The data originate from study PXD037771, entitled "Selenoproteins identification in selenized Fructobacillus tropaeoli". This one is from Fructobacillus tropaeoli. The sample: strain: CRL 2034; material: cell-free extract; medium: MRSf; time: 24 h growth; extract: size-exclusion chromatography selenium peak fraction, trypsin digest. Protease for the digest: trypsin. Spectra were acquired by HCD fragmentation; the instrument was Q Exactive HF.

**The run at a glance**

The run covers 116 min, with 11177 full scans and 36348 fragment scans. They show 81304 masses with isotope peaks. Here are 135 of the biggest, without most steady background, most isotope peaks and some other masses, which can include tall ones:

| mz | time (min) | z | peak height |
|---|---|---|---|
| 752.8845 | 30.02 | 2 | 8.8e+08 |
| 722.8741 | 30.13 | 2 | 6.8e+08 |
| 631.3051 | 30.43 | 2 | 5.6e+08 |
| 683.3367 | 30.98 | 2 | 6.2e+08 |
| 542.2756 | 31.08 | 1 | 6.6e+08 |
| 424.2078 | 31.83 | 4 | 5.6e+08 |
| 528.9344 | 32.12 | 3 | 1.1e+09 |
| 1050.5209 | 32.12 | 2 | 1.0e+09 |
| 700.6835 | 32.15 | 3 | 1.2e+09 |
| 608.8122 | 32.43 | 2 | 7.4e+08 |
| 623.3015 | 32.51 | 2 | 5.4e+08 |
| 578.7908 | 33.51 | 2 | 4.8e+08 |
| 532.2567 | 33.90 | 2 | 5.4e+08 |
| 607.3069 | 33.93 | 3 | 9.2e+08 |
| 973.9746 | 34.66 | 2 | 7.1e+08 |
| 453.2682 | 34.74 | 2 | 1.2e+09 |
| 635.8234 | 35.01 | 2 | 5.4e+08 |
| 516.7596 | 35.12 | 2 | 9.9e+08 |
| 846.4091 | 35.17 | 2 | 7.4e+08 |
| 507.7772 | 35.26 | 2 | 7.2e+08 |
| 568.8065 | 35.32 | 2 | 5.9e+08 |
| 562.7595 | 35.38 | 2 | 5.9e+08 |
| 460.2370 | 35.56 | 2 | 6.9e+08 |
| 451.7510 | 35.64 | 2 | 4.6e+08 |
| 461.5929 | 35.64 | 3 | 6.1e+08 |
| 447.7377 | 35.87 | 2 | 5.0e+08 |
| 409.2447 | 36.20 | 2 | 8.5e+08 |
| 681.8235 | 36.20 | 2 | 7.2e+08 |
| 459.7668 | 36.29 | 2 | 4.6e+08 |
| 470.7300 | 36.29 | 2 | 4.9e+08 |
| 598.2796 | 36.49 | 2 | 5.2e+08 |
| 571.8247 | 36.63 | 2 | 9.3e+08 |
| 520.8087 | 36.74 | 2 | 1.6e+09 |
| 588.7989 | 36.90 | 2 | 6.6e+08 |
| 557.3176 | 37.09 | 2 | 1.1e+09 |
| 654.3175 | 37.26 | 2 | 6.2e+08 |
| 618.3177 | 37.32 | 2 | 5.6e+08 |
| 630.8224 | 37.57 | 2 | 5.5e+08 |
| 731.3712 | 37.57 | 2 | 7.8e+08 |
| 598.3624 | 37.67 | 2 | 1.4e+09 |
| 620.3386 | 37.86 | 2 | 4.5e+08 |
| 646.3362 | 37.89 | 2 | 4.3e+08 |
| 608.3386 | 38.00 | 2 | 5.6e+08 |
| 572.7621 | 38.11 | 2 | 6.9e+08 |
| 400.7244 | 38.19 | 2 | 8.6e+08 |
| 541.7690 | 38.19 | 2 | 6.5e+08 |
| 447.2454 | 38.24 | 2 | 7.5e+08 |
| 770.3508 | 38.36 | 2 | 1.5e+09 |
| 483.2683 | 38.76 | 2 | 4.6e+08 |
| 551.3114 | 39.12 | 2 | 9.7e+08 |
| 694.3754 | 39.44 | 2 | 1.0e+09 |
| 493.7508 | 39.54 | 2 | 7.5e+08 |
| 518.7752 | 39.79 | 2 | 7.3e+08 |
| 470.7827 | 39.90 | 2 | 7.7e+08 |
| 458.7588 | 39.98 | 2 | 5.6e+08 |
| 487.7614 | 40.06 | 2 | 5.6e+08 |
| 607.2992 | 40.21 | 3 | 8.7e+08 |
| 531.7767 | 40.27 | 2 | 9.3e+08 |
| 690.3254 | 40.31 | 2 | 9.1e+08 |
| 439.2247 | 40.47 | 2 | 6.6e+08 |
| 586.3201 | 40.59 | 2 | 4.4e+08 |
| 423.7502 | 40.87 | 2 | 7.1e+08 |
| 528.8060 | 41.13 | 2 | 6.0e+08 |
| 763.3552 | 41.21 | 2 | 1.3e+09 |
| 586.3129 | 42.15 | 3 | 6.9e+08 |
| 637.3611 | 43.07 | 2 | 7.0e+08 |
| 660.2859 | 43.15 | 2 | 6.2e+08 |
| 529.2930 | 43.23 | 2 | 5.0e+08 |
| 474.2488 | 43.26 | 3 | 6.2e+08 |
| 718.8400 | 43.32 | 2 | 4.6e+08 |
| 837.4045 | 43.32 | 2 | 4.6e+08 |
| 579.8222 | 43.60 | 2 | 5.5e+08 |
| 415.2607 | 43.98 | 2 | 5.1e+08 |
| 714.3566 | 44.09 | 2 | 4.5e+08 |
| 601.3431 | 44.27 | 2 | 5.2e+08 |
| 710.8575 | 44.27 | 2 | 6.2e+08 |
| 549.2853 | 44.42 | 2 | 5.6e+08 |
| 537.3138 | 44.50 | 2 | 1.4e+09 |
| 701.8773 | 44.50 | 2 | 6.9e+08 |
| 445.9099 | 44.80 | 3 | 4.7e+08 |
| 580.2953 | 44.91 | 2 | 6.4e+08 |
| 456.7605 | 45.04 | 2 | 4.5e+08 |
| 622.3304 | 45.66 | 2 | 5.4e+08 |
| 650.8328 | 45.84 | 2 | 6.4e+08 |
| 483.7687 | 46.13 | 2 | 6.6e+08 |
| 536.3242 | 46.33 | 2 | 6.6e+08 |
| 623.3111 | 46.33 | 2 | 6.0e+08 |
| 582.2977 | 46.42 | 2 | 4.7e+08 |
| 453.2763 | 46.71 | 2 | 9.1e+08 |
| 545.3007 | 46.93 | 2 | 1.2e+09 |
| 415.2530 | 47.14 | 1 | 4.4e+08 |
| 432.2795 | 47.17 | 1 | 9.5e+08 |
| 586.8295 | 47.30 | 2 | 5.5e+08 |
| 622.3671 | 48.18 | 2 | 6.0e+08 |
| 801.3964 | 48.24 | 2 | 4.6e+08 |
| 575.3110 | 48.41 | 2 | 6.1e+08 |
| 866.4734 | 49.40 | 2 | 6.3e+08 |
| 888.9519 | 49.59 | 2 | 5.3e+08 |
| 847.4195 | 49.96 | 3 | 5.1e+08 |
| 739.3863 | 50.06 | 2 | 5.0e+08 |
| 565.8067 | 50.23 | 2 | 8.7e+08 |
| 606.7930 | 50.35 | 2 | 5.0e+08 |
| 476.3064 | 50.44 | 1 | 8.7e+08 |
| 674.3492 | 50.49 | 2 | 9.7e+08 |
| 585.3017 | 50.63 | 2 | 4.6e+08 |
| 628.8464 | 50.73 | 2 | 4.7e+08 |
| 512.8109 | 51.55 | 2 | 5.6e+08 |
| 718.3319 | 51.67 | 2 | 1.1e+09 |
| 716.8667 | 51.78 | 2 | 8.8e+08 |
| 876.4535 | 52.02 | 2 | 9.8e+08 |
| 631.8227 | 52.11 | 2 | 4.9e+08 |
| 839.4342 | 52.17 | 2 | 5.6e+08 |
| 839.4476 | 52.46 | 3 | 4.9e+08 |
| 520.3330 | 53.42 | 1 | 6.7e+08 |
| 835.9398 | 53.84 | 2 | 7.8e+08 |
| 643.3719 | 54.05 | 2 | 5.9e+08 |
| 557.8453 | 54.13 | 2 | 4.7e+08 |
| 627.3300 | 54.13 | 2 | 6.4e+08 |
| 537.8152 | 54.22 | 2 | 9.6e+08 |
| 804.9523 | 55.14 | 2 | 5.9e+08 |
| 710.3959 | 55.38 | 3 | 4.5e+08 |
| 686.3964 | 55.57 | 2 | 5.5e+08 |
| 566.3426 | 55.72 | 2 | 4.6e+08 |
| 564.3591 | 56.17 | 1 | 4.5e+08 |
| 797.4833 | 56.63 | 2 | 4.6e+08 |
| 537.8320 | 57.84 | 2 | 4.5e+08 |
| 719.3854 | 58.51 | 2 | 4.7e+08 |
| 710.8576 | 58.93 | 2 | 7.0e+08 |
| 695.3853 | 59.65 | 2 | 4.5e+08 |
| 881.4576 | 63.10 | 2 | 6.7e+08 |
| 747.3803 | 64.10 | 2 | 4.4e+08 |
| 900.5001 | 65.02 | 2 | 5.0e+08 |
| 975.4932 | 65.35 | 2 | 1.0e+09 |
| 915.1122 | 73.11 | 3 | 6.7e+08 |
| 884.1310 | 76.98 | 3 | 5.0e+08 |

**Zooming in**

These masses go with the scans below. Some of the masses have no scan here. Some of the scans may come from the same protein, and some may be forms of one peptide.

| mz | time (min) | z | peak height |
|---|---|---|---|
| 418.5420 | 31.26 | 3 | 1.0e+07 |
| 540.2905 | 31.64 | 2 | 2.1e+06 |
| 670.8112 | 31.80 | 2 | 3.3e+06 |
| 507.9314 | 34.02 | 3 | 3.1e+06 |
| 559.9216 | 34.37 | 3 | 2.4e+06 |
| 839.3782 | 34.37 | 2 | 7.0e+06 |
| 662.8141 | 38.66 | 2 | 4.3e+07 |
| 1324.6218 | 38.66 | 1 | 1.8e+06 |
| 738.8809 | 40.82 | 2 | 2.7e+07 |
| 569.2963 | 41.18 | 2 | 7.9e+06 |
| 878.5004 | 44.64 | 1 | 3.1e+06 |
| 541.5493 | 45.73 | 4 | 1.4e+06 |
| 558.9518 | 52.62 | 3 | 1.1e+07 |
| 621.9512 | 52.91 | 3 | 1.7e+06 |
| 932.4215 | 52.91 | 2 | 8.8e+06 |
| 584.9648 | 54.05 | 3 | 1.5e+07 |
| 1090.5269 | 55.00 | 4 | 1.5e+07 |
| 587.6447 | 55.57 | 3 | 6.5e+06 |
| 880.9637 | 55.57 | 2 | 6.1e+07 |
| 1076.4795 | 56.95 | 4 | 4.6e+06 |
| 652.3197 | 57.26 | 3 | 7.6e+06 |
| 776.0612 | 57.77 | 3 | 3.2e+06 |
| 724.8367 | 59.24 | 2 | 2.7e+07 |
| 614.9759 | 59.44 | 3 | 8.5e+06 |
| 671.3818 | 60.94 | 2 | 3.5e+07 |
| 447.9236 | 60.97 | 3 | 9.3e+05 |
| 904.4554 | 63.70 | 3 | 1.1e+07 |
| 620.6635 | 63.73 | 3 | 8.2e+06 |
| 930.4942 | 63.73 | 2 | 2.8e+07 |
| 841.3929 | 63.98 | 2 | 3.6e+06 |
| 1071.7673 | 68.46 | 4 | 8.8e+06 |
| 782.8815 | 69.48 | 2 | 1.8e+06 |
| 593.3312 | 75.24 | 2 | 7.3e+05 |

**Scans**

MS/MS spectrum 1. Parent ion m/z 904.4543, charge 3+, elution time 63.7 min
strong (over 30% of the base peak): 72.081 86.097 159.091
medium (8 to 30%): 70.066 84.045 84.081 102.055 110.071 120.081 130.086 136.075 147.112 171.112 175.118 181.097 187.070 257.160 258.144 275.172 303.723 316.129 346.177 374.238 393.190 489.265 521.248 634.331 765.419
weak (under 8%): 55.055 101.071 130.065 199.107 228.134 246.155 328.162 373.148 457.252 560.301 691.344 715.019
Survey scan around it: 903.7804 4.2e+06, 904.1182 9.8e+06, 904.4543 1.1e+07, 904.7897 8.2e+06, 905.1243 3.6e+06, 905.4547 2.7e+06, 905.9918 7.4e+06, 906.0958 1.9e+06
Call: LSLHSNIVEVGLGEWEGQAMADVQK isolated at M+1
P(correct): 90%
Marked peaks:
m/z 147.112: y1
m/z 275.172: y2
m/z 374.238: y3
m/z 489.265: y4
m/z 560.301: y5
m/z 691.344: y6
m/z 346.177: y6++
m/z 765.419: b7
m/z 130.086: y1-NH3
m/z 257.160: y2-H2O
m/z 258.144: y2-NH3
m/z 634.331: b6-H2O
m/z 171.112: internal-GL
m/z 187.070: internal-GE
m/z 228.134: internal-NI
m/z 316.129: internal-EW
m/z 373.148: internal-GEW
m/z 72.081: V immonium
m/z 84.045: E-H2O immonium
m/z 84.081: K-NH3 immonium
m/z 86.097: L/I immonium
m/z 101.071: Q immonium
m/z 102.055: E immonium
m/z 110.071: H immonium
m/z 159.091: W immonium

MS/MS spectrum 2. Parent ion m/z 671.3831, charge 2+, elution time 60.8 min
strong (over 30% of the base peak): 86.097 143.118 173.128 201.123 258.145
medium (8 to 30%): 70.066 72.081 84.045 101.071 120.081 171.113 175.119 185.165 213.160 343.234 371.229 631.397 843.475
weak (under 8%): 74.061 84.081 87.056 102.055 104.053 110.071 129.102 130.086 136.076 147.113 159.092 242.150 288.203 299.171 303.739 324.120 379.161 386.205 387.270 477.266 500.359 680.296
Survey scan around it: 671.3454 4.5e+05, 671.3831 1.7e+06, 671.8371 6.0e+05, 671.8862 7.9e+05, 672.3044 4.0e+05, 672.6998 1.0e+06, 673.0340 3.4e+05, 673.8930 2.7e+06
Call: SLGIQPDMLVLR
P(correct): 99%
Source protein: CTP synthase (pyrG, A0A3F3H0R7)
Marked peaks:
m/z 175.119: y1
m/z 288.203: y2
m/z 387.270: y3
m/z 500.359: y4
m/z 631.397: y5
m/z 843.475: y7
m/z 201.123: b2
m/z 258.145: b3
m/z 371.229: b4
m/z 477.266: y8-H2O++
m/z 173.128: a2
m/z 343.234: a4
m/z 143.118: internal-LG-CO
m/z 171.113: internal-LG
m/z 185.165: internal-LV-CO
m/z 213.160: internal-LV
m/z 242.150: internal-IQ
m/z 299.171: internal-GIQ
m/z 70.066: P immonium
m/z 72.081: V immonium
m/z 84.045: Q-NH3 immonium
m/z 86.097: L/I immonium
m/z 101.071: Q immonium
m/z 104.053: M immonium

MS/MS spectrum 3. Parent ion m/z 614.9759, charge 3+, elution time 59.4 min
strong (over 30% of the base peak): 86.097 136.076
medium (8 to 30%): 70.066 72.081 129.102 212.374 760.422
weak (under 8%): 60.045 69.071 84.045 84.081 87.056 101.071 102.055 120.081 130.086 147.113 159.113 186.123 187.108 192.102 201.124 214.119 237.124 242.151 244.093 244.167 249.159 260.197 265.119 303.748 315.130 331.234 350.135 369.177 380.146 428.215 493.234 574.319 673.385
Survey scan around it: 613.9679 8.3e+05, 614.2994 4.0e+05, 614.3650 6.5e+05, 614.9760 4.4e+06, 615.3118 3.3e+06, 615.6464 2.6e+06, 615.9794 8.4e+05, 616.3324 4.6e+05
Call: YTDLQDAYISVNEALK
P(correct): 99%
Source protein: CTP synthase (pyrG, A0A3F3H0R7)
Marked peaks:
m/z 147.113: y1
m/z 260.197: y2
m/z 331.234: y3
m/z 574.319: y5
m/z 673.385: y6
m/z 760.422: y7
m/z 265.119: b2
m/z 380.146: b3
m/z 493.234: b4
m/z 129.102: y1-H2O
m/z 130.086: y1-NH3
m/z 237.124: a2
m/z 159.113: internal-SV-CO
m/z 186.123: internal-VN-CO
m/z 187.108: internal-SV
m/z 201.124: internal-IS
m/z 214.119: internal-VN
m/z 242.151: internal-LQ
m/z 244.093: internal-QD
m/z 315.130: internal-QDA
m/z 350.135: internal-DAY
m/z 428.215: internal-LQDA
m/z 60.045: S immonium
m/z 72.081: V immonium
m/z 84.045: E-H2O immonium
m/z 84.081: K-NH3 immonium
m/z 86.097: L/I immonium
m/z 87.056: N immonium
m/z 101.071: Q immonium
m/z 102.055: E immonium
m/z 136.076: Y immonium

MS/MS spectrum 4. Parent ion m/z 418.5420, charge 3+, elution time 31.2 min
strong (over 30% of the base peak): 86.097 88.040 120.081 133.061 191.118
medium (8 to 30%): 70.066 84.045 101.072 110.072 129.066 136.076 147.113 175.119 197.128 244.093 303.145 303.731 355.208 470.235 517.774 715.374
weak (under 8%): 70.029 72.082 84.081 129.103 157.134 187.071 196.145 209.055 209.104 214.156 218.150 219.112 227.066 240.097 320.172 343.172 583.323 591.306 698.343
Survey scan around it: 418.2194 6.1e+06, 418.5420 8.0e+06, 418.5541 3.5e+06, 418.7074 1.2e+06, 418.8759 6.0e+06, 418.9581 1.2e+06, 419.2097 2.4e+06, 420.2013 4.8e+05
Call: DQQLADLDHAK
P(correct): 99%
Source protein: Uncharacterized protein (FTRO_0010650, A0A3F3H082)
Marked peaks:
m/z 147.113: y1
m/z 218.150: y2
m/z 355.208: y3
m/z 470.235: y4
m/z 583.323: y5
m/z 698.343: y6
m/z 244.093: b2
m/z 129.103: y1-H2O
m/z 227.066: b2-NH3
m/z 88.040: a1
m/z 84.045: Q-NH3 immonium
m/z 84.081: K-NH3 immonium
m/z 86.097: L/I immonium
m/z 101.072: Q immonium
m/z 110.072: H immonium

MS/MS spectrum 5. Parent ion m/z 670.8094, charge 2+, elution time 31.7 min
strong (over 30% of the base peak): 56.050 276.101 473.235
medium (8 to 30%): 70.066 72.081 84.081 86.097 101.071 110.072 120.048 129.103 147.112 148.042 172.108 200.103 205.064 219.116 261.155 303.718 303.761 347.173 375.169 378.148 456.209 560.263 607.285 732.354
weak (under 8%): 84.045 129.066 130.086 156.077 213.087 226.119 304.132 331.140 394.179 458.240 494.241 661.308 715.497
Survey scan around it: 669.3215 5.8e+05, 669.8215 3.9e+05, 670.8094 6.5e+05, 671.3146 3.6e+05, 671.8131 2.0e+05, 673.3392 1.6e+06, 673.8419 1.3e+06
Call: AGM(ox)VFSATSPDNK
P(correct): 99%
Source protein: CTP synthase (pyrG, A0A3F3H0R7)
Marked peaks:
m/z 147.112: y1
m/z 261.155: y2
m/z 473.235: y4
m/z 560.263: y5
m/z 661.308: y6
m/z 732.354: y7
m/z 129.066: b2
m/z 276.101: b3
m/z 375.169: b4
m/z 129.103: y1-H2O
m/z 130.086: y1-NH3
m/z 456.209: y4-NH3
m/z 458.240: b5-CH4SO
m/z 101.071: a2
m/z 347.173: a4
m/z 205.064: internal-GM(ox)
m/z 213.087: internal-PD
m/z 304.132: internal-GM(ox)V
m/z 394.179: internal-M(ox)VF
m/z 70.066: P immonium
m/z 72.081: V immonium
m/z 84.081: K-NH3 immonium

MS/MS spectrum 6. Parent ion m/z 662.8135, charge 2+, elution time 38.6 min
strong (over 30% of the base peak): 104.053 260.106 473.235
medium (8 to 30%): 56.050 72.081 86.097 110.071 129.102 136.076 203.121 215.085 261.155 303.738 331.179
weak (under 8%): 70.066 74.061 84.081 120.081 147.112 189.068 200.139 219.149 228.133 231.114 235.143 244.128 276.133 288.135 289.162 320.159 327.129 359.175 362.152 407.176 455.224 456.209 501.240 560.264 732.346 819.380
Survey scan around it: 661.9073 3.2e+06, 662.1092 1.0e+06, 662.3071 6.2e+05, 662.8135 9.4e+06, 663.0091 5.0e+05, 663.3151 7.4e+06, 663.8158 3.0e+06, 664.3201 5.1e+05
Compared with scan 5, this peptide measures about 15.99 Da lighter. Shared peaks include scan 5's y1, y2, y4, y5 and y7. Shifted by that mass: scan 5's b3 to 260.106, b4 to 359.175.
Call: AGMVFSATSPDNK
P(correct): 99%
Source protein: CTP synthase (pyrG, A0A3F3H0R7)
Marked peaks:
m/z 147.112: y1
m/z 261.155: y2
m/z 473.235: y4
m/z 560.264: y5
m/z 732.346: y7
m/z 819.380: y8
m/z 260.106: b3
m/z 359.175: b4
m/z 129.102: y1-H2O
m/z 244.128: y2-NH3
m/z 455.224: y4-H2O
m/z 456.209: y4-NH3
m/z 331.179: a4
m/z 189.068: internal-GM
m/z 203.121: internal-MV-CO
m/z 231.114: internal-MV
m/z 288.135: internal-GMV
m/z 327.129: internal-PDN
m/z 70.066: P immonium
m/z 72.081: V immonium
m/z 74.061: T immonium
m/z 84.081: K-NH3 immonium
m/z 104.053: M immonium
m/z 120.081: F immonium

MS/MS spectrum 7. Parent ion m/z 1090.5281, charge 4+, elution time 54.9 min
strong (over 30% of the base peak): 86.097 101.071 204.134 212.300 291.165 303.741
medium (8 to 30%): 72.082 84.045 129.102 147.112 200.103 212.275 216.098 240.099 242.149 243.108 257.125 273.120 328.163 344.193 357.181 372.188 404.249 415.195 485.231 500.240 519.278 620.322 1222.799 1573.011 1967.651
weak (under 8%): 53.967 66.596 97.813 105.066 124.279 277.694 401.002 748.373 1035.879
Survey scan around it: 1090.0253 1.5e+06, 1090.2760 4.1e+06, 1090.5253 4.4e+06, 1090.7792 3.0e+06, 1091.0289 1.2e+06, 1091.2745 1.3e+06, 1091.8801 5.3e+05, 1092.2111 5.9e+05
Call: SQGVQNEINQDDSLSQAQIDQQTATNQQVLQQAQTDLSGK isolated at M+2
P(correct): 80%
Source protein: Uncharacterized protein (FTRO_0010650, A0A3F3H082), if the peptide is right
Marked peaks:
m/z 147.112: y1
m/z 204.134: y2
m/z 291.165: y3
m/z 404.249: y4
m/z 519.278: y5
m/z 620.322: y6
m/z 748.373: y7
m/z 216.098: b2
m/z 273.120: b3
m/z 372.188: b4
m/z 500.240: b5
m/z 129.102: y1-H2O
m/z 344.193: a4
m/z 200.103: internal-QA
m/z 242.149: internal-QI
m/z 243.108: internal-QN
m/z 257.125: internal-QQ
m/z 328.163: internal-QAQ
m/z 415.195: internal-SQAQ
m/z 485.231: internal-QNEI
m/z 72.082: V immonium
m/z 84.045: E-H2O immonium
m/z 86.097: L/I immonium
m/z 101.071: Q immonium

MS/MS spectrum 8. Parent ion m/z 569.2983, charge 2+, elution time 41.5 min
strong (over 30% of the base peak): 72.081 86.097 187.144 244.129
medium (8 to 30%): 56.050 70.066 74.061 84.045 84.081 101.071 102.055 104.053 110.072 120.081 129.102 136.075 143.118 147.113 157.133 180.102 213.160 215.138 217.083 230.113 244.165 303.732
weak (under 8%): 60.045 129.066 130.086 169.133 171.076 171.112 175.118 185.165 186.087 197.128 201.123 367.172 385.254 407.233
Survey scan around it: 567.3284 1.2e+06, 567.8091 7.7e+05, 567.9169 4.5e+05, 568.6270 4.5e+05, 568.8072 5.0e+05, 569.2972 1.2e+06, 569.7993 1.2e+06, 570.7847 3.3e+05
Call: LM(ox)EVIEYPK
P(correct): 90%
Source protein: CTP synthase (pyrG, A0A3F3H0R7)
Marked peaks:
m/z 147.113: y1
m/z 244.165: y2
m/z 407.233: y3
m/z 129.102: y1-H2O
m/z 130.086: y1-NH3
m/z 197.128: b2-CH4SO
m/z 70.066: P immonium
m/z 72.081: V immonium
m/z 84.045: E-H2O immonium
m/z 84.081: K-NH3 immonium
m/z 86.097: L/I immonium
m/z 102.055: E immonium
m/z 104.053: M immonium
m/z 136.075: Y immonium

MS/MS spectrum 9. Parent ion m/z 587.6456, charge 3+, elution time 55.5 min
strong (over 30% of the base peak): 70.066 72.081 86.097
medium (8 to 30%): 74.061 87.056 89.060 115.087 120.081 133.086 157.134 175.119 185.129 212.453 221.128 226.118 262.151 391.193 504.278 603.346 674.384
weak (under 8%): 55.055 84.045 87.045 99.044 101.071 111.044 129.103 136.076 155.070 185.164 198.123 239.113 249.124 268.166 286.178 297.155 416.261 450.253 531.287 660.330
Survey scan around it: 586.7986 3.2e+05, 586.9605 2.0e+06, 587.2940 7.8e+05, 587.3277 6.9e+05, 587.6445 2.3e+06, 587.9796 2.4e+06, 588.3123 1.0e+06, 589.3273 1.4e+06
Call: LATFTDVNPQAVIESR
P(correct): 99%
Source protein: CTP synthase (pyrG, A0A3F3H0R7)
Marked peaks:
m/z 175.119: y1
m/z 262.151: y2
m/z 391.193: y3
m/z 504.278: y4
m/z 603.346: y5
m/z 674.384: y6
m/z 450.253: y8++
m/z 185.129: b2
m/z 286.178: b3
m/z 268.166: b3-H2O
m/z 157.134: a2
m/z 198.123: internal-PQ-CO
m/z 221.128: internal-TF-CO
m/z 226.118: internal-PQ
m/z 249.124: internal-TF
m/z 297.155: internal-PQA
m/z 70.066: P immonium
m/z 72.081: V immonium
m/z 74.061: T immonium
m/z 84.045: E-H2O immonium
m/z 86.097: L/I immonium
m/z 87.056: N immonium
m/z 101.071: Q immonium
m/z 120.081: F immonium

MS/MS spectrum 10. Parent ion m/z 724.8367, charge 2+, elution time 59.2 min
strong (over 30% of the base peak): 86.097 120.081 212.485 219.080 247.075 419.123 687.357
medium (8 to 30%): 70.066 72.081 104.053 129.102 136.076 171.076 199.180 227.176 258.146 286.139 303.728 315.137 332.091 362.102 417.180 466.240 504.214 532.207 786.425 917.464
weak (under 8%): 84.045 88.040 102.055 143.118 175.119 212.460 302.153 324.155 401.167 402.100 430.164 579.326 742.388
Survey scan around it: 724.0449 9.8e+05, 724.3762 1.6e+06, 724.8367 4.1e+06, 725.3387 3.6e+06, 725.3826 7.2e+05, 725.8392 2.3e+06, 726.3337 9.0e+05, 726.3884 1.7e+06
Call: DMDGIMVPGGFGPR
P(correct): 99%
Source protein: CTP synthase (pyrG, A0A3F3H0R7)
Marked peaks:
m/z 175.119: y1
m/z 687.357: y7
m/z 786.425: y8
m/z 917.464: y9
m/z 247.075: b2
m/z 362.102: b3
m/z 419.123: b4
m/z 532.207: b5
m/z 88.040: a1
m/z 219.080: a2
m/z 504.214: a5
m/z 286.139: internal-DGI
m/z 302.153: internal-GIM
m/z 417.180: internal-MDGI
m/z 70.066: P immonium
m/z 72.081: V immonium
m/z 86.097: L/I immonium
m/z 104.053: M immonium
m/z 120.081: F immonium

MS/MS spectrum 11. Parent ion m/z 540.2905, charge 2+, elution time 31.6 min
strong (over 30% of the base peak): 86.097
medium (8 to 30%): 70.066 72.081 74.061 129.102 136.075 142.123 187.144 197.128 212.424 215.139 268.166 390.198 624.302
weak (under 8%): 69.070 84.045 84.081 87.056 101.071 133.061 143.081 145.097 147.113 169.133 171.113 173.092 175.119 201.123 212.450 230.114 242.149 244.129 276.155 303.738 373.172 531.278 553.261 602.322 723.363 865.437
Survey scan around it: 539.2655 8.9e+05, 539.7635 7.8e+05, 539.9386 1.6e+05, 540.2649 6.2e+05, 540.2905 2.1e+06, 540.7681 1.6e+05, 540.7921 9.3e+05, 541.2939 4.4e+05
Call: ITAAVAYNEK
P(correct): 99%
Source protein: CTP synthase (pyrG, A0A3F3H0R7)
Marked peaks:
m/z 147.113: y1
m/z 276.155: y2
m/z 390.198: y3
m/z 553.261: y4
m/z 624.302: y5
m/z 723.363: y6
m/z 865.437: y8
m/z 215.139: b2
m/z 129.102: y1-H2O
m/z 373.172: y3-NH3
m/z 197.128: b2-H2O
m/z 268.166: b3-H2O
m/z 187.144: a2
m/z 143.081: internal-AA
m/z 145.097: internal-TA-CO
m/z 171.113: internal-AV
m/z 173.092: internal-TA
m/z 242.149: internal-AAV
m/z 244.129: internal-TAA
m/z 72.081: V immonium
m/z 74.061: T immonium
m/z 84.045: E-H2O immonium
m/z 84.081: K-NH3 immonium
m/z 86.097: L/I immonium
m/z 87.056: N immonium
m/z 136.075: Y immonium

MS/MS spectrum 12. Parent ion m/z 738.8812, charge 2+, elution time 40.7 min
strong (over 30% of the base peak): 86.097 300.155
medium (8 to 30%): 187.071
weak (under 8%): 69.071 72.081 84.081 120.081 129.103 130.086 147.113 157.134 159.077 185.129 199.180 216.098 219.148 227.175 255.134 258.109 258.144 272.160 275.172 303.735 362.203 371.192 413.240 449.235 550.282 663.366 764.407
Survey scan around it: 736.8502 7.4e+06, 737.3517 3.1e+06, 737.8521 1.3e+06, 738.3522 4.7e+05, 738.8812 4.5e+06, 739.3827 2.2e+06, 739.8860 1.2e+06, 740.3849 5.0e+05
Call: DAIIADNTLTSSQK
P(correct): 99%
Source protein: Uncharacterized protein (FTRO_0010650, A0A3F3H082)
Marked peaks:
m/z 147.113: y1
m/z 275.172: y2
m/z 362.203: y3
m/z 449.235: y4
m/z 550.282: y5
m/z 663.366: y6
m/z 764.407: y7
m/z 187.071: b2
m/z 300.155: b3
m/z 413.240: b4
m/z 129.103: y1-H2O
m/z 130.086: y1-NH3
m/z 258.144: y2-NH3
m/z 159.077: a2
m/z 272.160: a3
m/z 157.134: internal-AI-CO
m/z 185.129: internal-AI
m/z 199.180: internal-II-CO
m/z 216.098: internal-NT
m/z 227.175: internal-II
m/z 84.081: K-NH3 immonium
m/z 86.097: L/I immonium

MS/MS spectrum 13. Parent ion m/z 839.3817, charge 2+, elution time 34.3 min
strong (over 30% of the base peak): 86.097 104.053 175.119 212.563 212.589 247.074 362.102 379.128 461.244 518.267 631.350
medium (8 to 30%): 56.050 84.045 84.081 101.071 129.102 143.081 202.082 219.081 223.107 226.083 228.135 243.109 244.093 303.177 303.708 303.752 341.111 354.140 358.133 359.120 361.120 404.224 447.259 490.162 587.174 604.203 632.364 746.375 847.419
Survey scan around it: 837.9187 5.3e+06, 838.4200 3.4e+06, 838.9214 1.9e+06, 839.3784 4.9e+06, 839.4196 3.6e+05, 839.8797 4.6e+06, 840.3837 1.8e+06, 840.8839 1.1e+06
Call: MDDQNQVTDLGGTQR
P(correct): 99%
Source protein: CTP synthase (pyrG, A0A3F3H0R7)
Marked peaks:
m/z 175.119: y1
m/z 303.177: y2
m/z 404.224: y3
m/z 461.244: y4
m/z 518.267: y5
m/z 631.350: y6
m/z 746.375: y7
m/z 847.419: y8
m/z 247.074: b2
m/z 362.102: b3
m/z 490.162: b4
m/z 604.203: b5
m/z 587.174: b5-NH3
m/z 219.081: a2
m/z 228.135: internal-QV
m/z 243.109: internal-QN
m/z 244.093: internal-DQ
m/z 358.133: internal-DQN
m/z 359.120: internal-DDQ
m/z 84.045: Q-NH3 immonium
m/z 86.097: L/I immonium
m/z 101.071: Q immonium
m/z 104.053: M immonium

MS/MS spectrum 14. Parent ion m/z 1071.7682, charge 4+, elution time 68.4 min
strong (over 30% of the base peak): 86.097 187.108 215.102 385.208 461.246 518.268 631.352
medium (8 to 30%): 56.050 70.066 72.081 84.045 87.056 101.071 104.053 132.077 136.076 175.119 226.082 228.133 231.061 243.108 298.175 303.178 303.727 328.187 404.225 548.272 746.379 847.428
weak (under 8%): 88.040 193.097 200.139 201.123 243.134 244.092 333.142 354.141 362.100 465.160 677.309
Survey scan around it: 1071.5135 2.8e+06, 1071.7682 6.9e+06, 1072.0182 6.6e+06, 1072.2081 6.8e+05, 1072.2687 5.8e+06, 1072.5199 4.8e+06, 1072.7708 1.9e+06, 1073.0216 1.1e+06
Call: DVLGYEDANSIELNPETTHPIIALMDDQNQVTDLGGTQR isolated at M+1
P(correct): 85%
Source protein: CTP synthase (pyrG, A0A3F3H0R7)
Marked peaks:
m/z 175.119: y1
m/z 303.178: y2
m/z 404.225: y3
m/z 461.246: y4
m/z 518.268: y5
m/z 631.352: y6
m/z 746.379: y7
m/z 847.428: y8
m/z 215.102: b2
m/z 328.187: b3
m/z 385.208: b4
m/z 548.272: b5
m/z 677.309: b6
m/z 88.040: a1
m/z 187.108: a2
m/z 200.139: internal-LN-CO
m/z 201.123: internal-SI
m/z 228.133: internal-LN
m/z 231.061: internal-DD
m/z 243.108: internal-QN
m/z 243.134: internal-IE
m/z 244.092: internal-DQ
m/z 362.100: internal-MDD
m/z 465.160: internal-GYED
m/z 70.066: P immonium
m/z 72.081: V immonium
m/z 84.045: E-H2O immonium
m/z 86.097: L/I immonium
m/z 87.056: N immonium
m/z 101.071: Q immonium
m/z 104.053: M immonium
m/z 136.076: Y immonium

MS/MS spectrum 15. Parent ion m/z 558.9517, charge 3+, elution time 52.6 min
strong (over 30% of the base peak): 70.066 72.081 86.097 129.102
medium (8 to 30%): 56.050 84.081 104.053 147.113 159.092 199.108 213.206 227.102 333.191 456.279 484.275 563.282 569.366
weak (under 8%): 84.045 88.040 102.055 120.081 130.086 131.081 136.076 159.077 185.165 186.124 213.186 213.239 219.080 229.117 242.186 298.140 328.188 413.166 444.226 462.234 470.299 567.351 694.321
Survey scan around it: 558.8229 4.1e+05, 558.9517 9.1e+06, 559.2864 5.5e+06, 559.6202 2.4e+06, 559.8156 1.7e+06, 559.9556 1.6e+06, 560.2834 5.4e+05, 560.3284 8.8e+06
Call: LKLDVPEADMTEWK
P(correct): 99%
Source protein: CTP synthase (pyrG, A0A3F3H0R7)
Marked peaks:
m/z 147.113: y1
m/z 333.191: y2
m/z 462.234: y3
m/z 563.282: y4
m/z 694.321: y5
m/z 242.186: b2
m/z 470.299: b4
m/z 569.366: b5
m/z 129.102: y1-H2O
m/z 130.086: y1-NH3
m/z 444.226: y3-H2O
m/z 199.108: internal-PE-CO
m/z 227.102: internal-PE
m/z 229.117: internal-LD
m/z 298.140: internal-PEA
m/z 328.188: internal-LDV
m/z 413.166: internal-PEAD
m/z 456.279: internal-KLDV
m/z 70.066: P immonium
m/z 72.081: V immonium
m/z 84.045: E-H2O immonium
m/z 84.081: K-NH3 immonium
m/z 86.097: L/I immonium
m/z 88.040: D immonium
m/z 102.055: E immonium
m/z 104.053: M immonium
m/z 159.092: W immonium

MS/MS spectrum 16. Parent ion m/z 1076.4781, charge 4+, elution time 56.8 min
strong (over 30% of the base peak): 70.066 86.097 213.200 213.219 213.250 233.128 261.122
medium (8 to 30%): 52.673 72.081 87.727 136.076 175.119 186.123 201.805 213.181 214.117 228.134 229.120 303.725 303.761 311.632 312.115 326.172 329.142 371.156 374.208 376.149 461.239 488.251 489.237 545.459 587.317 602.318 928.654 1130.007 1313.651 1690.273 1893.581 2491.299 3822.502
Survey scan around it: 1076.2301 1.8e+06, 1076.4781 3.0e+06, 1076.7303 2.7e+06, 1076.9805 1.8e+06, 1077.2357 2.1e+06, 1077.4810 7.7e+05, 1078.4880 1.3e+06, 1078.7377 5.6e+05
Call: LDPYINVDPGTMSPYQHGETYVTGDGLETDLDM(ox)GHYER isolated at M+1
P(correct): 45%
Other contenders: LDPYINVDPGTM(ox)SPYQHGETYVTGDGLETDLDMGHYER isolated at M+1 - 10%
Source protein: CTP synthase (pyrG, A0A3F3H0R7), if the peptide is right
Marked peaks, taking the likeliest candidate:
m/z 175.119: y1
m/z 229.120: b2
m/z 326.172: b3
m/z 489.237: b4
m/z 602.318: b5
m/z 1690.273: b31++
m/z 461.239: a4
m/z 371.156: internal-DPGT
m/z 374.208: internal-PYI
m/z 376.149: internal-DPY
m/z 488.251: internal-PYIN
m/z 587.317: internal-PYINV
m/z 70.066: P immonium
m/z 72.081: V immonium
m/z 86.097: L/I immonium
m/z 136.076: Y immonium

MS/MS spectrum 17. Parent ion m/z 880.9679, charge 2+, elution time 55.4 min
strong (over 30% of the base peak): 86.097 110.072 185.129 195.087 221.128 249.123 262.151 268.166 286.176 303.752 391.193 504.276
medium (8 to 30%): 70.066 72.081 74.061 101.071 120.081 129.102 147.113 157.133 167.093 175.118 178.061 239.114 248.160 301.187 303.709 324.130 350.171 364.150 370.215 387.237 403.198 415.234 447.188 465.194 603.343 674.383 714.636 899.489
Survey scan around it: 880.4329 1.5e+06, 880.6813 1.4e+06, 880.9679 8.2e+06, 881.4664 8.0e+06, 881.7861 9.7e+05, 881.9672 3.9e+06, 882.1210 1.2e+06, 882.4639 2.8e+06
Same neutral mass as scan 9, at another charge and at about the same time. Shared peaks include scan 9's b2, b3, y1, y2, y3, y4, y5 and y6.
Call: LATFTDVNPQAVIESR
P(correct): 90%
Source protein: CTP synthase (pyrG, A0A3F3H0R7)
Marked peaks:
m/z 175.118: y1
m/z 262.151: y2
m/z 391.193: y3
m/z 504.276: y4
m/z 603.343: y5
m/z 674.383: y6
m/z 899.489: y8
m/z 185.129: b2
m/z 286.176: b3
m/z 268.166: b3-H2O
m/z 415.234: b4-H2O
m/z 157.133: a2
m/z 221.128: internal-TF-CO
m/z 249.123: internal-TF
m/z 350.171: internal-TFT
m/z 364.150: internal-FTD
m/z 465.194: internal-TFTD
m/z 70.066: P immonium
m/z 72.081: V immonium
m/z 74.061: T immonium
m/z 86.097: L/I immonium
m/z 101.071: Q immonium
m/z 120.081: F immonium

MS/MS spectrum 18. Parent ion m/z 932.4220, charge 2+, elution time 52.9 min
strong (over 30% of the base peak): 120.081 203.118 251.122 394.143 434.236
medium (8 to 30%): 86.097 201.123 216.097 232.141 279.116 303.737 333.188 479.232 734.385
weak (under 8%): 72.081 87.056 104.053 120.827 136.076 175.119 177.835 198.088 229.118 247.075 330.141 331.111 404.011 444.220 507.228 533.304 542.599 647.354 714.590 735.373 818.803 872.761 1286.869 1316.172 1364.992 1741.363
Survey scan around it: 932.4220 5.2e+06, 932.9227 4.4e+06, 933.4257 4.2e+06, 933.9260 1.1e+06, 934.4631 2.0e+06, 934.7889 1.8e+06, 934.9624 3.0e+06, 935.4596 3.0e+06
Call: FMDINTNMYSNVTTGR
P(correct): 99%
Source protein: CTP synthase (pyrG, A0A3F3H0R7)
Marked peaks:
m/z 175.119: y1
m/z 232.141: y2
m/z 333.188: y3
m/z 434.236: y4
m/z 533.304: y5
m/z 647.354: y6
m/z 734.385: y7
m/z 279.116: b2
m/z 394.143: b3
m/z 507.228: b4
m/z 251.122: a2
m/z 479.232: a4
m/z 198.088: internal-NT-H2O
m/z 201.123: internal-VT
m/z 216.097: internal-NT
m/z 229.118: internal-DI
m/z 247.075: internal-MD
m/z 330.141: internal-NTN
m/z 72.081: V immonium
m/z 86.097: L/I immonium
m/z 87.056: N immonium
m/z 104.053: M immonium
m/z 120.081: F immonium
m/z 136.076: Y immonium

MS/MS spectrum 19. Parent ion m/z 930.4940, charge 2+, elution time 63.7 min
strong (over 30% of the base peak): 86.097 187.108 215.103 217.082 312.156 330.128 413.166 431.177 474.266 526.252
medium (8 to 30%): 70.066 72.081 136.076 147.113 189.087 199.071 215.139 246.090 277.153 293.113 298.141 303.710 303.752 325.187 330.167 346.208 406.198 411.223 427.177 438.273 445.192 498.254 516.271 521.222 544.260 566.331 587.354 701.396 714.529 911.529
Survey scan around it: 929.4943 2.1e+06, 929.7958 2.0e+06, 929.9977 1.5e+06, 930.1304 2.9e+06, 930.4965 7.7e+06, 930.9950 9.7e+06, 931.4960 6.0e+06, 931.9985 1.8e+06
Call: DVDTLYEIPLNLQAQK
P(correct): 99%
Source protein: CTP synthase (pyrG, A0A3F3H0R7)
Marked peaks:
m/z 147.113: y1
m/z 346.208: y3
m/z 474.266: y4
m/z 587.354: y5
m/z 701.396: y6
m/z 911.529: y8
m/z 215.103: b2
m/z 330.128: b3
m/z 431.177: b4
m/z 544.260: b5
m/z 413.166: b4-H2O
m/z 526.252: b5-H2O
m/z 187.108: a2
m/z 189.087: internal-DT-CO
m/z 199.071: internal-DT-H2O
m/z 215.139: internal-TL
m/z 217.082: internal-DT
m/z 277.153: internal-LY
m/z 293.113: internal-YE
m/z 312.156: internal-DTL-H2O
m/z 325.187: internal-PLN
m/z 330.167: internal-DTL
m/z 406.198: internal-LYE
m/z 438.273: internal-IPLN
m/z 566.331: internal-PLNLQ
m/z 70.066: P immonium
m/z 72.081: V immonium
m/z 86.097: L/I immonium
m/z 136.076: Y immonium

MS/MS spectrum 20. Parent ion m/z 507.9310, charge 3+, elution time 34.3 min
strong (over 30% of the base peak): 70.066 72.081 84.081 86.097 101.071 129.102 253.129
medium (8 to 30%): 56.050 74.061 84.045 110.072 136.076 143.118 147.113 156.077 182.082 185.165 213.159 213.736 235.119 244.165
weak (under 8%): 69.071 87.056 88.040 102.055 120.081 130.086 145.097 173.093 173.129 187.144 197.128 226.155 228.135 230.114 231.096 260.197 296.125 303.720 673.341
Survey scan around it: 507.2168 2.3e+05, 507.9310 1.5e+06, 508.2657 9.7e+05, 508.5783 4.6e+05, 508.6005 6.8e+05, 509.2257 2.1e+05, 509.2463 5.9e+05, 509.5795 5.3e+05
Call: KGDYHGATVQVIPH
P(correct): 50%
Source protein: CTP synthase (pyrG, A0A3F3H0R7), if the peptide is right
Marked peaks:
m/z 156.077: y1
m/z 253.129: y2
m/z 235.119: y2-H2O
m/z 145.097: internal-AT-CO
m/z 173.093: internal-AT
m/z 185.165: internal-VI-CO
m/z 213.159: internal-VI
m/z 228.135: internal-VQ
m/z 230.114: internal-GAT
m/z 70.066: P immonium
m/z 72.081: V immonium
m/z 74.061: T immonium
m/z 84.045: Q-NH3 immonium
m/z 84.081: K-NH3 immonium
m/z 86.097: L/I immonium
m/z 88.040: D immonium
m/z 101.071: Q immonium
m/z 110.072: H immonium
m/z 136.076: Y immonium

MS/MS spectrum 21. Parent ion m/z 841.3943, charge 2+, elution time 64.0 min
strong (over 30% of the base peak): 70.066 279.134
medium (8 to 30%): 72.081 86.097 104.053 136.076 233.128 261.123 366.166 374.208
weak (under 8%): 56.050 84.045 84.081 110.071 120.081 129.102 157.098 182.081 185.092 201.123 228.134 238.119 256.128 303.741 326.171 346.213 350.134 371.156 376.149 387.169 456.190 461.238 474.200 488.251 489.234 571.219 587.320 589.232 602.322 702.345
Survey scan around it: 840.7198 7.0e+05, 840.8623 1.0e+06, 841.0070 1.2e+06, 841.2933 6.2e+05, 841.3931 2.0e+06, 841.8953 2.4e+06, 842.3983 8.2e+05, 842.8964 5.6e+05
Call: LDPYINVDPGTMSPY
P(correct): 80%
Source protein: CTP synthase (pyrG, A0A3F3H0R7), if the peptide is right
Marked peaks:
m/z 182.081: y1
m/z 279.134: y2
m/z 366.166: y3
m/z 326.171: b3
m/z 489.234: b4
m/z 602.322: b5
m/z 261.123: y2-H2O
m/z 201.123: a2
m/z 461.238: a4
m/z 157.098: internal-SP-CO
m/z 185.092: internal-SP
m/z 228.134: internal-IN
m/z 238.119: internal-PGT-H2O
m/z 256.128: internal-PGT
m/z 371.156: internal-DPGT
m/z 374.208: internal-PYI
m/z 376.149: internal-DPY
m/z 387.169: internal-PGTM
m/z 474.200: internal-PGTMS
m/z 488.251: internal-PYIN
m/z 587.320: internal-PYINV
m/z 702.345: internal-PYINVD
m/z 70.066: P immonium
m/z 72.081: V immonium
m/z 86.097: L/I immonium
m/z 104.053: M immonium
m/z 136.076: Y immonium

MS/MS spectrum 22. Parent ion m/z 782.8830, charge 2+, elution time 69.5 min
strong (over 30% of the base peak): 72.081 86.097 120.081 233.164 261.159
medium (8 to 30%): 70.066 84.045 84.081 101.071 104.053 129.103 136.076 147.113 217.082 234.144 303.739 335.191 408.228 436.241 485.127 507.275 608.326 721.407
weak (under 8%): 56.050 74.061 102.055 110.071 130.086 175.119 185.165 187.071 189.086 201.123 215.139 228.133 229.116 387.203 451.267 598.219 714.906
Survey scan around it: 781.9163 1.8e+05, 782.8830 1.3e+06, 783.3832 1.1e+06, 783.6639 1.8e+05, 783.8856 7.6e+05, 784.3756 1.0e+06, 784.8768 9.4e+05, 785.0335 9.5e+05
Call: unidentified

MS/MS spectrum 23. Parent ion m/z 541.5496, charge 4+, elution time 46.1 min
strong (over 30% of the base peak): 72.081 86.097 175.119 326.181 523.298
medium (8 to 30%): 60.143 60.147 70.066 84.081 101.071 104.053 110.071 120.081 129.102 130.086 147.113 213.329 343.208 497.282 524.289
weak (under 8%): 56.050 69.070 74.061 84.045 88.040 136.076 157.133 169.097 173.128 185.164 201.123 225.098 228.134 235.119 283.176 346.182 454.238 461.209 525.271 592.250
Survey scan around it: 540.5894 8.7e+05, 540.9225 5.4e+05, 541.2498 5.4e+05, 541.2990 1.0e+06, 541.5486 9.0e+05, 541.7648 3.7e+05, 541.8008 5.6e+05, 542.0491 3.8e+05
Call: none found

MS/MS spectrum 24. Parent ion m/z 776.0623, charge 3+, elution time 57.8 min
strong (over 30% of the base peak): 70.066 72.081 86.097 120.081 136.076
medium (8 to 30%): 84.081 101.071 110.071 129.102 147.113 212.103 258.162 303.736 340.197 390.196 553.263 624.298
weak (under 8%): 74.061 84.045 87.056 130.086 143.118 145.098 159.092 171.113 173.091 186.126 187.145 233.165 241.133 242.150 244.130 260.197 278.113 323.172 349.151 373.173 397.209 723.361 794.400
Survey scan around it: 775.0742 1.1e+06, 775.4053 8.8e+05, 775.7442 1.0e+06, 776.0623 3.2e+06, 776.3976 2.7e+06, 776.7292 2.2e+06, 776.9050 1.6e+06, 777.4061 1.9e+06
Against scan 11, this peptide measures about 1246.60 Da heavier. Shared peaks include scan 11's y1, y3, y4, y5 and y6.
Call: PNKPEGLYNSFITAAVAYNEK
P(correct): 90%
Source protein: CTP synthase (pyrG, A0A3F3H0R7)
Marked peaks:
m/z 147.113: y1
m/z 74.061: y1++
m/z 390.196: y3
m/z 553.263: y4
m/z 624.298: y5
m/z 723.361: y6
m/z 794.400: y7
m/z 212.103: b2
m/z 340.197: b3
m/z 129.102: y1-H2O
m/z 130.086: y1-NH3
m/z 373.173: y3-NH3
m/z 323.172: b3-NH3
m/z 143.118: internal-GL-CO
m/z 145.098: internal-TA-CO
m/z 171.113: internal-GL
m/z 173.091: internal-TA
m/z 242.150: internal-AAV
m/z 244.130: internal-TAA
m/z 278.113: internal-YN
m/z 349.151: internal-NSF
m/z 397.209: internal-PEGL
m/z 70.066: P immonium
m/z 72.081: V immonium
m/z 84.045: E-H2O immonium
m/z 84.081: K-NH3 immonium
m/z 86.097: L/I immonium
m/z 87.056: N immonium
m/z 120.081: F immonium
m/z 136.076: Y immonium

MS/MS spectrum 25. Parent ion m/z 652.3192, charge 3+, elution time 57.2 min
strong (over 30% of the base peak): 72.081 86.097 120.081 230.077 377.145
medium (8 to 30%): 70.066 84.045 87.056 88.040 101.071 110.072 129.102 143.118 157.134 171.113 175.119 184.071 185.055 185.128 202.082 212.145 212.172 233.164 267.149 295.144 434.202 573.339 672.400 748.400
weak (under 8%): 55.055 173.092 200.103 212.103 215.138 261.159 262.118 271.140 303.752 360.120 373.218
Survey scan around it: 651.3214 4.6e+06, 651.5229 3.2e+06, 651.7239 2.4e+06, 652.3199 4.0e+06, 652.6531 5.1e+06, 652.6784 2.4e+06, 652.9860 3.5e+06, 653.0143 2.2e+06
Call: NDFFIAAQYHPEFISR
P(correct): 35%
Source protein: CTP synthase (pyrG, A0A3F3H0R7), if the peptide is right
Marked peaks:
m/z 175.119: y1
m/z 748.400: y6
m/z 230.077: b2
m/z 377.145: b3
m/z 360.120: b3-NH3
m/z 87.056: a1
m/z 202.082: a2
m/z 157.134: internal-IA-CO
m/z 185.128: internal-IA
m/z 200.103: internal-AQ
m/z 233.164: internal-FI-CO
m/z 261.159: internal-FI
m/z 267.149: internal-FF-CO
m/z 271.140: internal-AAQ
m/z 295.144: internal-FF
m/z 434.202: internal-AAQY
m/z 70.066: P immonium
m/z 84.045: E-H2O immonium
m/z 86.097: L/I immonium
m/z 88.040: D immonium
m/z 101.071: Q immonium
m/z 110.072: H immonium
m/z 120.081: F immonium

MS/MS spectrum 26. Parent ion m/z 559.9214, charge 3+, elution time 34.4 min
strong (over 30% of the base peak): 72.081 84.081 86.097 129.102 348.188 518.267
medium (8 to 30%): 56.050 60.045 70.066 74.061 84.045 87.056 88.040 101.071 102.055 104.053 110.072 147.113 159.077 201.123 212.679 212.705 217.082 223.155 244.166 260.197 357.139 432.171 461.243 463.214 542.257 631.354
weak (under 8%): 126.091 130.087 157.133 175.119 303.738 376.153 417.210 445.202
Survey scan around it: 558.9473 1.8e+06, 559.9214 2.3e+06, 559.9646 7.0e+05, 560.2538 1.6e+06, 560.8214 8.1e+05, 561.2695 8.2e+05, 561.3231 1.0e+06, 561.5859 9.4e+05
The same neutral mass as scan 13, at another charge and at about the same time. The peaks in common include that scan's y1, y4, y5 and y6.
Call: MDDQNQVTDLGGTQR
P(correct): 70%
Source protein: CTP synthase (pyrG, A0A3F3H0R7), if the peptide is right
Marked peaks:
m/z 175.119: y1
m/z 461.243: y4
m/z 518.267: y5
m/z 631.354: y6
m/z 72.081: V immonium
m/z 74.061: T immonium
m/z 84.045: Q-NH3 immonium
m/z 86.097: L/I immonium
m/z 87.056: N immonium
m/z 88.040: D immonium
m/z 101.071: Q immonium
m/z 104.053: M immonium

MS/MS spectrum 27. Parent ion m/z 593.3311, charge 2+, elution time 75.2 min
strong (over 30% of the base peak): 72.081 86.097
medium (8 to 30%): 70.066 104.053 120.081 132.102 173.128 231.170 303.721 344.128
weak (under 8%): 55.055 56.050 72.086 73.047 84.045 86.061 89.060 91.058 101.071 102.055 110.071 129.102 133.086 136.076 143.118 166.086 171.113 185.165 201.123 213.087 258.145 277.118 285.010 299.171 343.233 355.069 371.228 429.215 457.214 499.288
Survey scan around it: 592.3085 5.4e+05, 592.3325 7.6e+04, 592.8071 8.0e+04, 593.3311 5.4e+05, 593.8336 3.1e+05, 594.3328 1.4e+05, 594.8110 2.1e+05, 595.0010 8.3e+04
Compared with scan 2, the neutral mass is about 156.10 Da lighter. Recurring here: scan 2's b2, b3 and b4. Moved by the same mass: scan 2's y2 to 132.102 (y1 here), y3 to 231.170 (y2 here).
Call: SLGIQPDMLVL
P(correct): 70%
Source protein: CTP synthase (pyrG, A0A3F3H0R7), if the peptide is right
Marked peaks:
m/z 132.102: y1
m/z 231.170: y2
m/z 201.123: b2
m/z 258.145: b3
m/z 371.228: b4
m/z 499.288: b5
m/z 173.128: a2
m/z 343.233: a4
m/z 143.118: internal-LG-CO
m/z 171.113: internal-LG
m/z 213.087: internal-PD
m/z 299.171: internal-GIQ
m/z 344.128: internal-PDM
m/z 457.214: internal-PDML
m/z 70.066: P immonium
m/z 72.081: V immonium
m/z 84.045: Q-NH3 immonium
m/z 86.097: L/I immonium
m/z 101.071: Q immonium
m/z 104.053: M immonium

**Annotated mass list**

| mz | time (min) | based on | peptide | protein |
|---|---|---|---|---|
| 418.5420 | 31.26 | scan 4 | DQQLADLDHAK | Uncharacterized protein (A0A3F3H082) |
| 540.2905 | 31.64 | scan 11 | ITAAVAYNEK | pyrG |
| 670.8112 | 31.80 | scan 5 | AGM(ox)VFSATSPDNK | pyrG |
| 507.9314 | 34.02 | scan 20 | KGDYHGATVQVIPH (uncertain) | pyrG, if the peptide is right |
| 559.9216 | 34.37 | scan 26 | MDDQNQVTDLGGTQR (uncertain) | pyrG, if the peptide is right |
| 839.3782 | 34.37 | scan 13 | MDDQNQVTDLGGTQR | pyrG |
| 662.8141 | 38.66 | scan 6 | AGMVFSATSPDNK | pyrG |
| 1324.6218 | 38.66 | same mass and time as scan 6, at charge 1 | AGMVFSATSPDNK | pyrG |
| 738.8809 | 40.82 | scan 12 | DAIIADNTLTSSQK | Uncharacterized protein (A0A3F3H082) |
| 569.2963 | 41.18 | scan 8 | LM(ox)EVIEYPK | pyrG |
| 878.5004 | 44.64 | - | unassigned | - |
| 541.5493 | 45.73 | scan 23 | unassigned | - |
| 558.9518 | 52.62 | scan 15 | LKLDVPEADMTEWK | pyrG |
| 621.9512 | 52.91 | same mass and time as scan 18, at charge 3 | FMDINTNMYSNVTTGR | pyrG |
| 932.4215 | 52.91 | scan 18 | FMDINTNMYSNVTTGR | pyrG |
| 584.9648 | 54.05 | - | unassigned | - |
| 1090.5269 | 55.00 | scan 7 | SQGVQNEINQDDSLSQAQIDQQTATNQQVLQQAQTDLSGK isolated at M+2 (uncertain) | Uncharacterized protein (A0A3F3H082), if the peptide is right |
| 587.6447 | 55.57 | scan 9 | LATFTDVNPQAVIESR | pyrG |
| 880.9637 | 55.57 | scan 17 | LATFTDVNPQAVIESR | pyrG |
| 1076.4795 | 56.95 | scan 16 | LDPYINVDPGTMSPYQHGETYVTGDGLETDLDM(ox)GHYER isolated at M+1 (only a guess) | pyrG, if the peptide is right |
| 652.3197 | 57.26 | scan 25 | NDFFIAAQYHPEFISR (only a guess) | pyrG, if the peptide is right |
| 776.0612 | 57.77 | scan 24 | PNKPEGLYNSFITAAVAYNEK | pyrG |
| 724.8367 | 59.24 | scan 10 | DMDGIMVPGGFGPR | pyrG |
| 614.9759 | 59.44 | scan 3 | YTDLQDAYISVNEALK | pyrG |
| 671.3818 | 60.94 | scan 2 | SLGIQPDMLVLR | pyrG |
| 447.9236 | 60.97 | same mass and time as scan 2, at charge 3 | SLGIQPDMLVLR | pyrG |
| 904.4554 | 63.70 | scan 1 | LSLHSNIVEVGLGEWEGQAMADVQK isolated at M+1 | - |
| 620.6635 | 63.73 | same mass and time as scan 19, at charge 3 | DVDTLYEIPLNLQAQK | pyrG |
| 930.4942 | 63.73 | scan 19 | DVDTLYEIPLNLQAQK | pyrG |
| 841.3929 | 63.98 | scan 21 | LDPYINVDPGTMSPY (uncertain) | pyrG, if the peptide is right |
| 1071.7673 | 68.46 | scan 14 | DVLGYEDANSIELNPETTHPIIALMDDQNQVTDLGGTQR isolated at M+1 | pyrG |
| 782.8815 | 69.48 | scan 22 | unassigned | - |
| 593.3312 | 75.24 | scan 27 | SLGIQPDMLVL (uncertain) | pyrG, if the peptide is right |

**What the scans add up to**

- Scans 2, 3, 5, 6, 8, 9, 10, 11, 13, 14, 15, 17, 18, 19 and 24: 13 peptides of CTP synthase (pyrG, A0A3F3H0R7). These scans cover residues 82-97, 205-216, 229-260, 269-282, 303-318, 349-362, 398-436, 481-502 and 519-539 of its 539 residues. Scans 16, 20, 21, 25, 26 and 27 may belong here too.
- Scans 4 and 12: 2 peptides of Uncharacterized protein (FTRO_0010650, A0A3F3H082). These scans cover residues 246-270 of its 373 residues. Scan 7 may belong here too.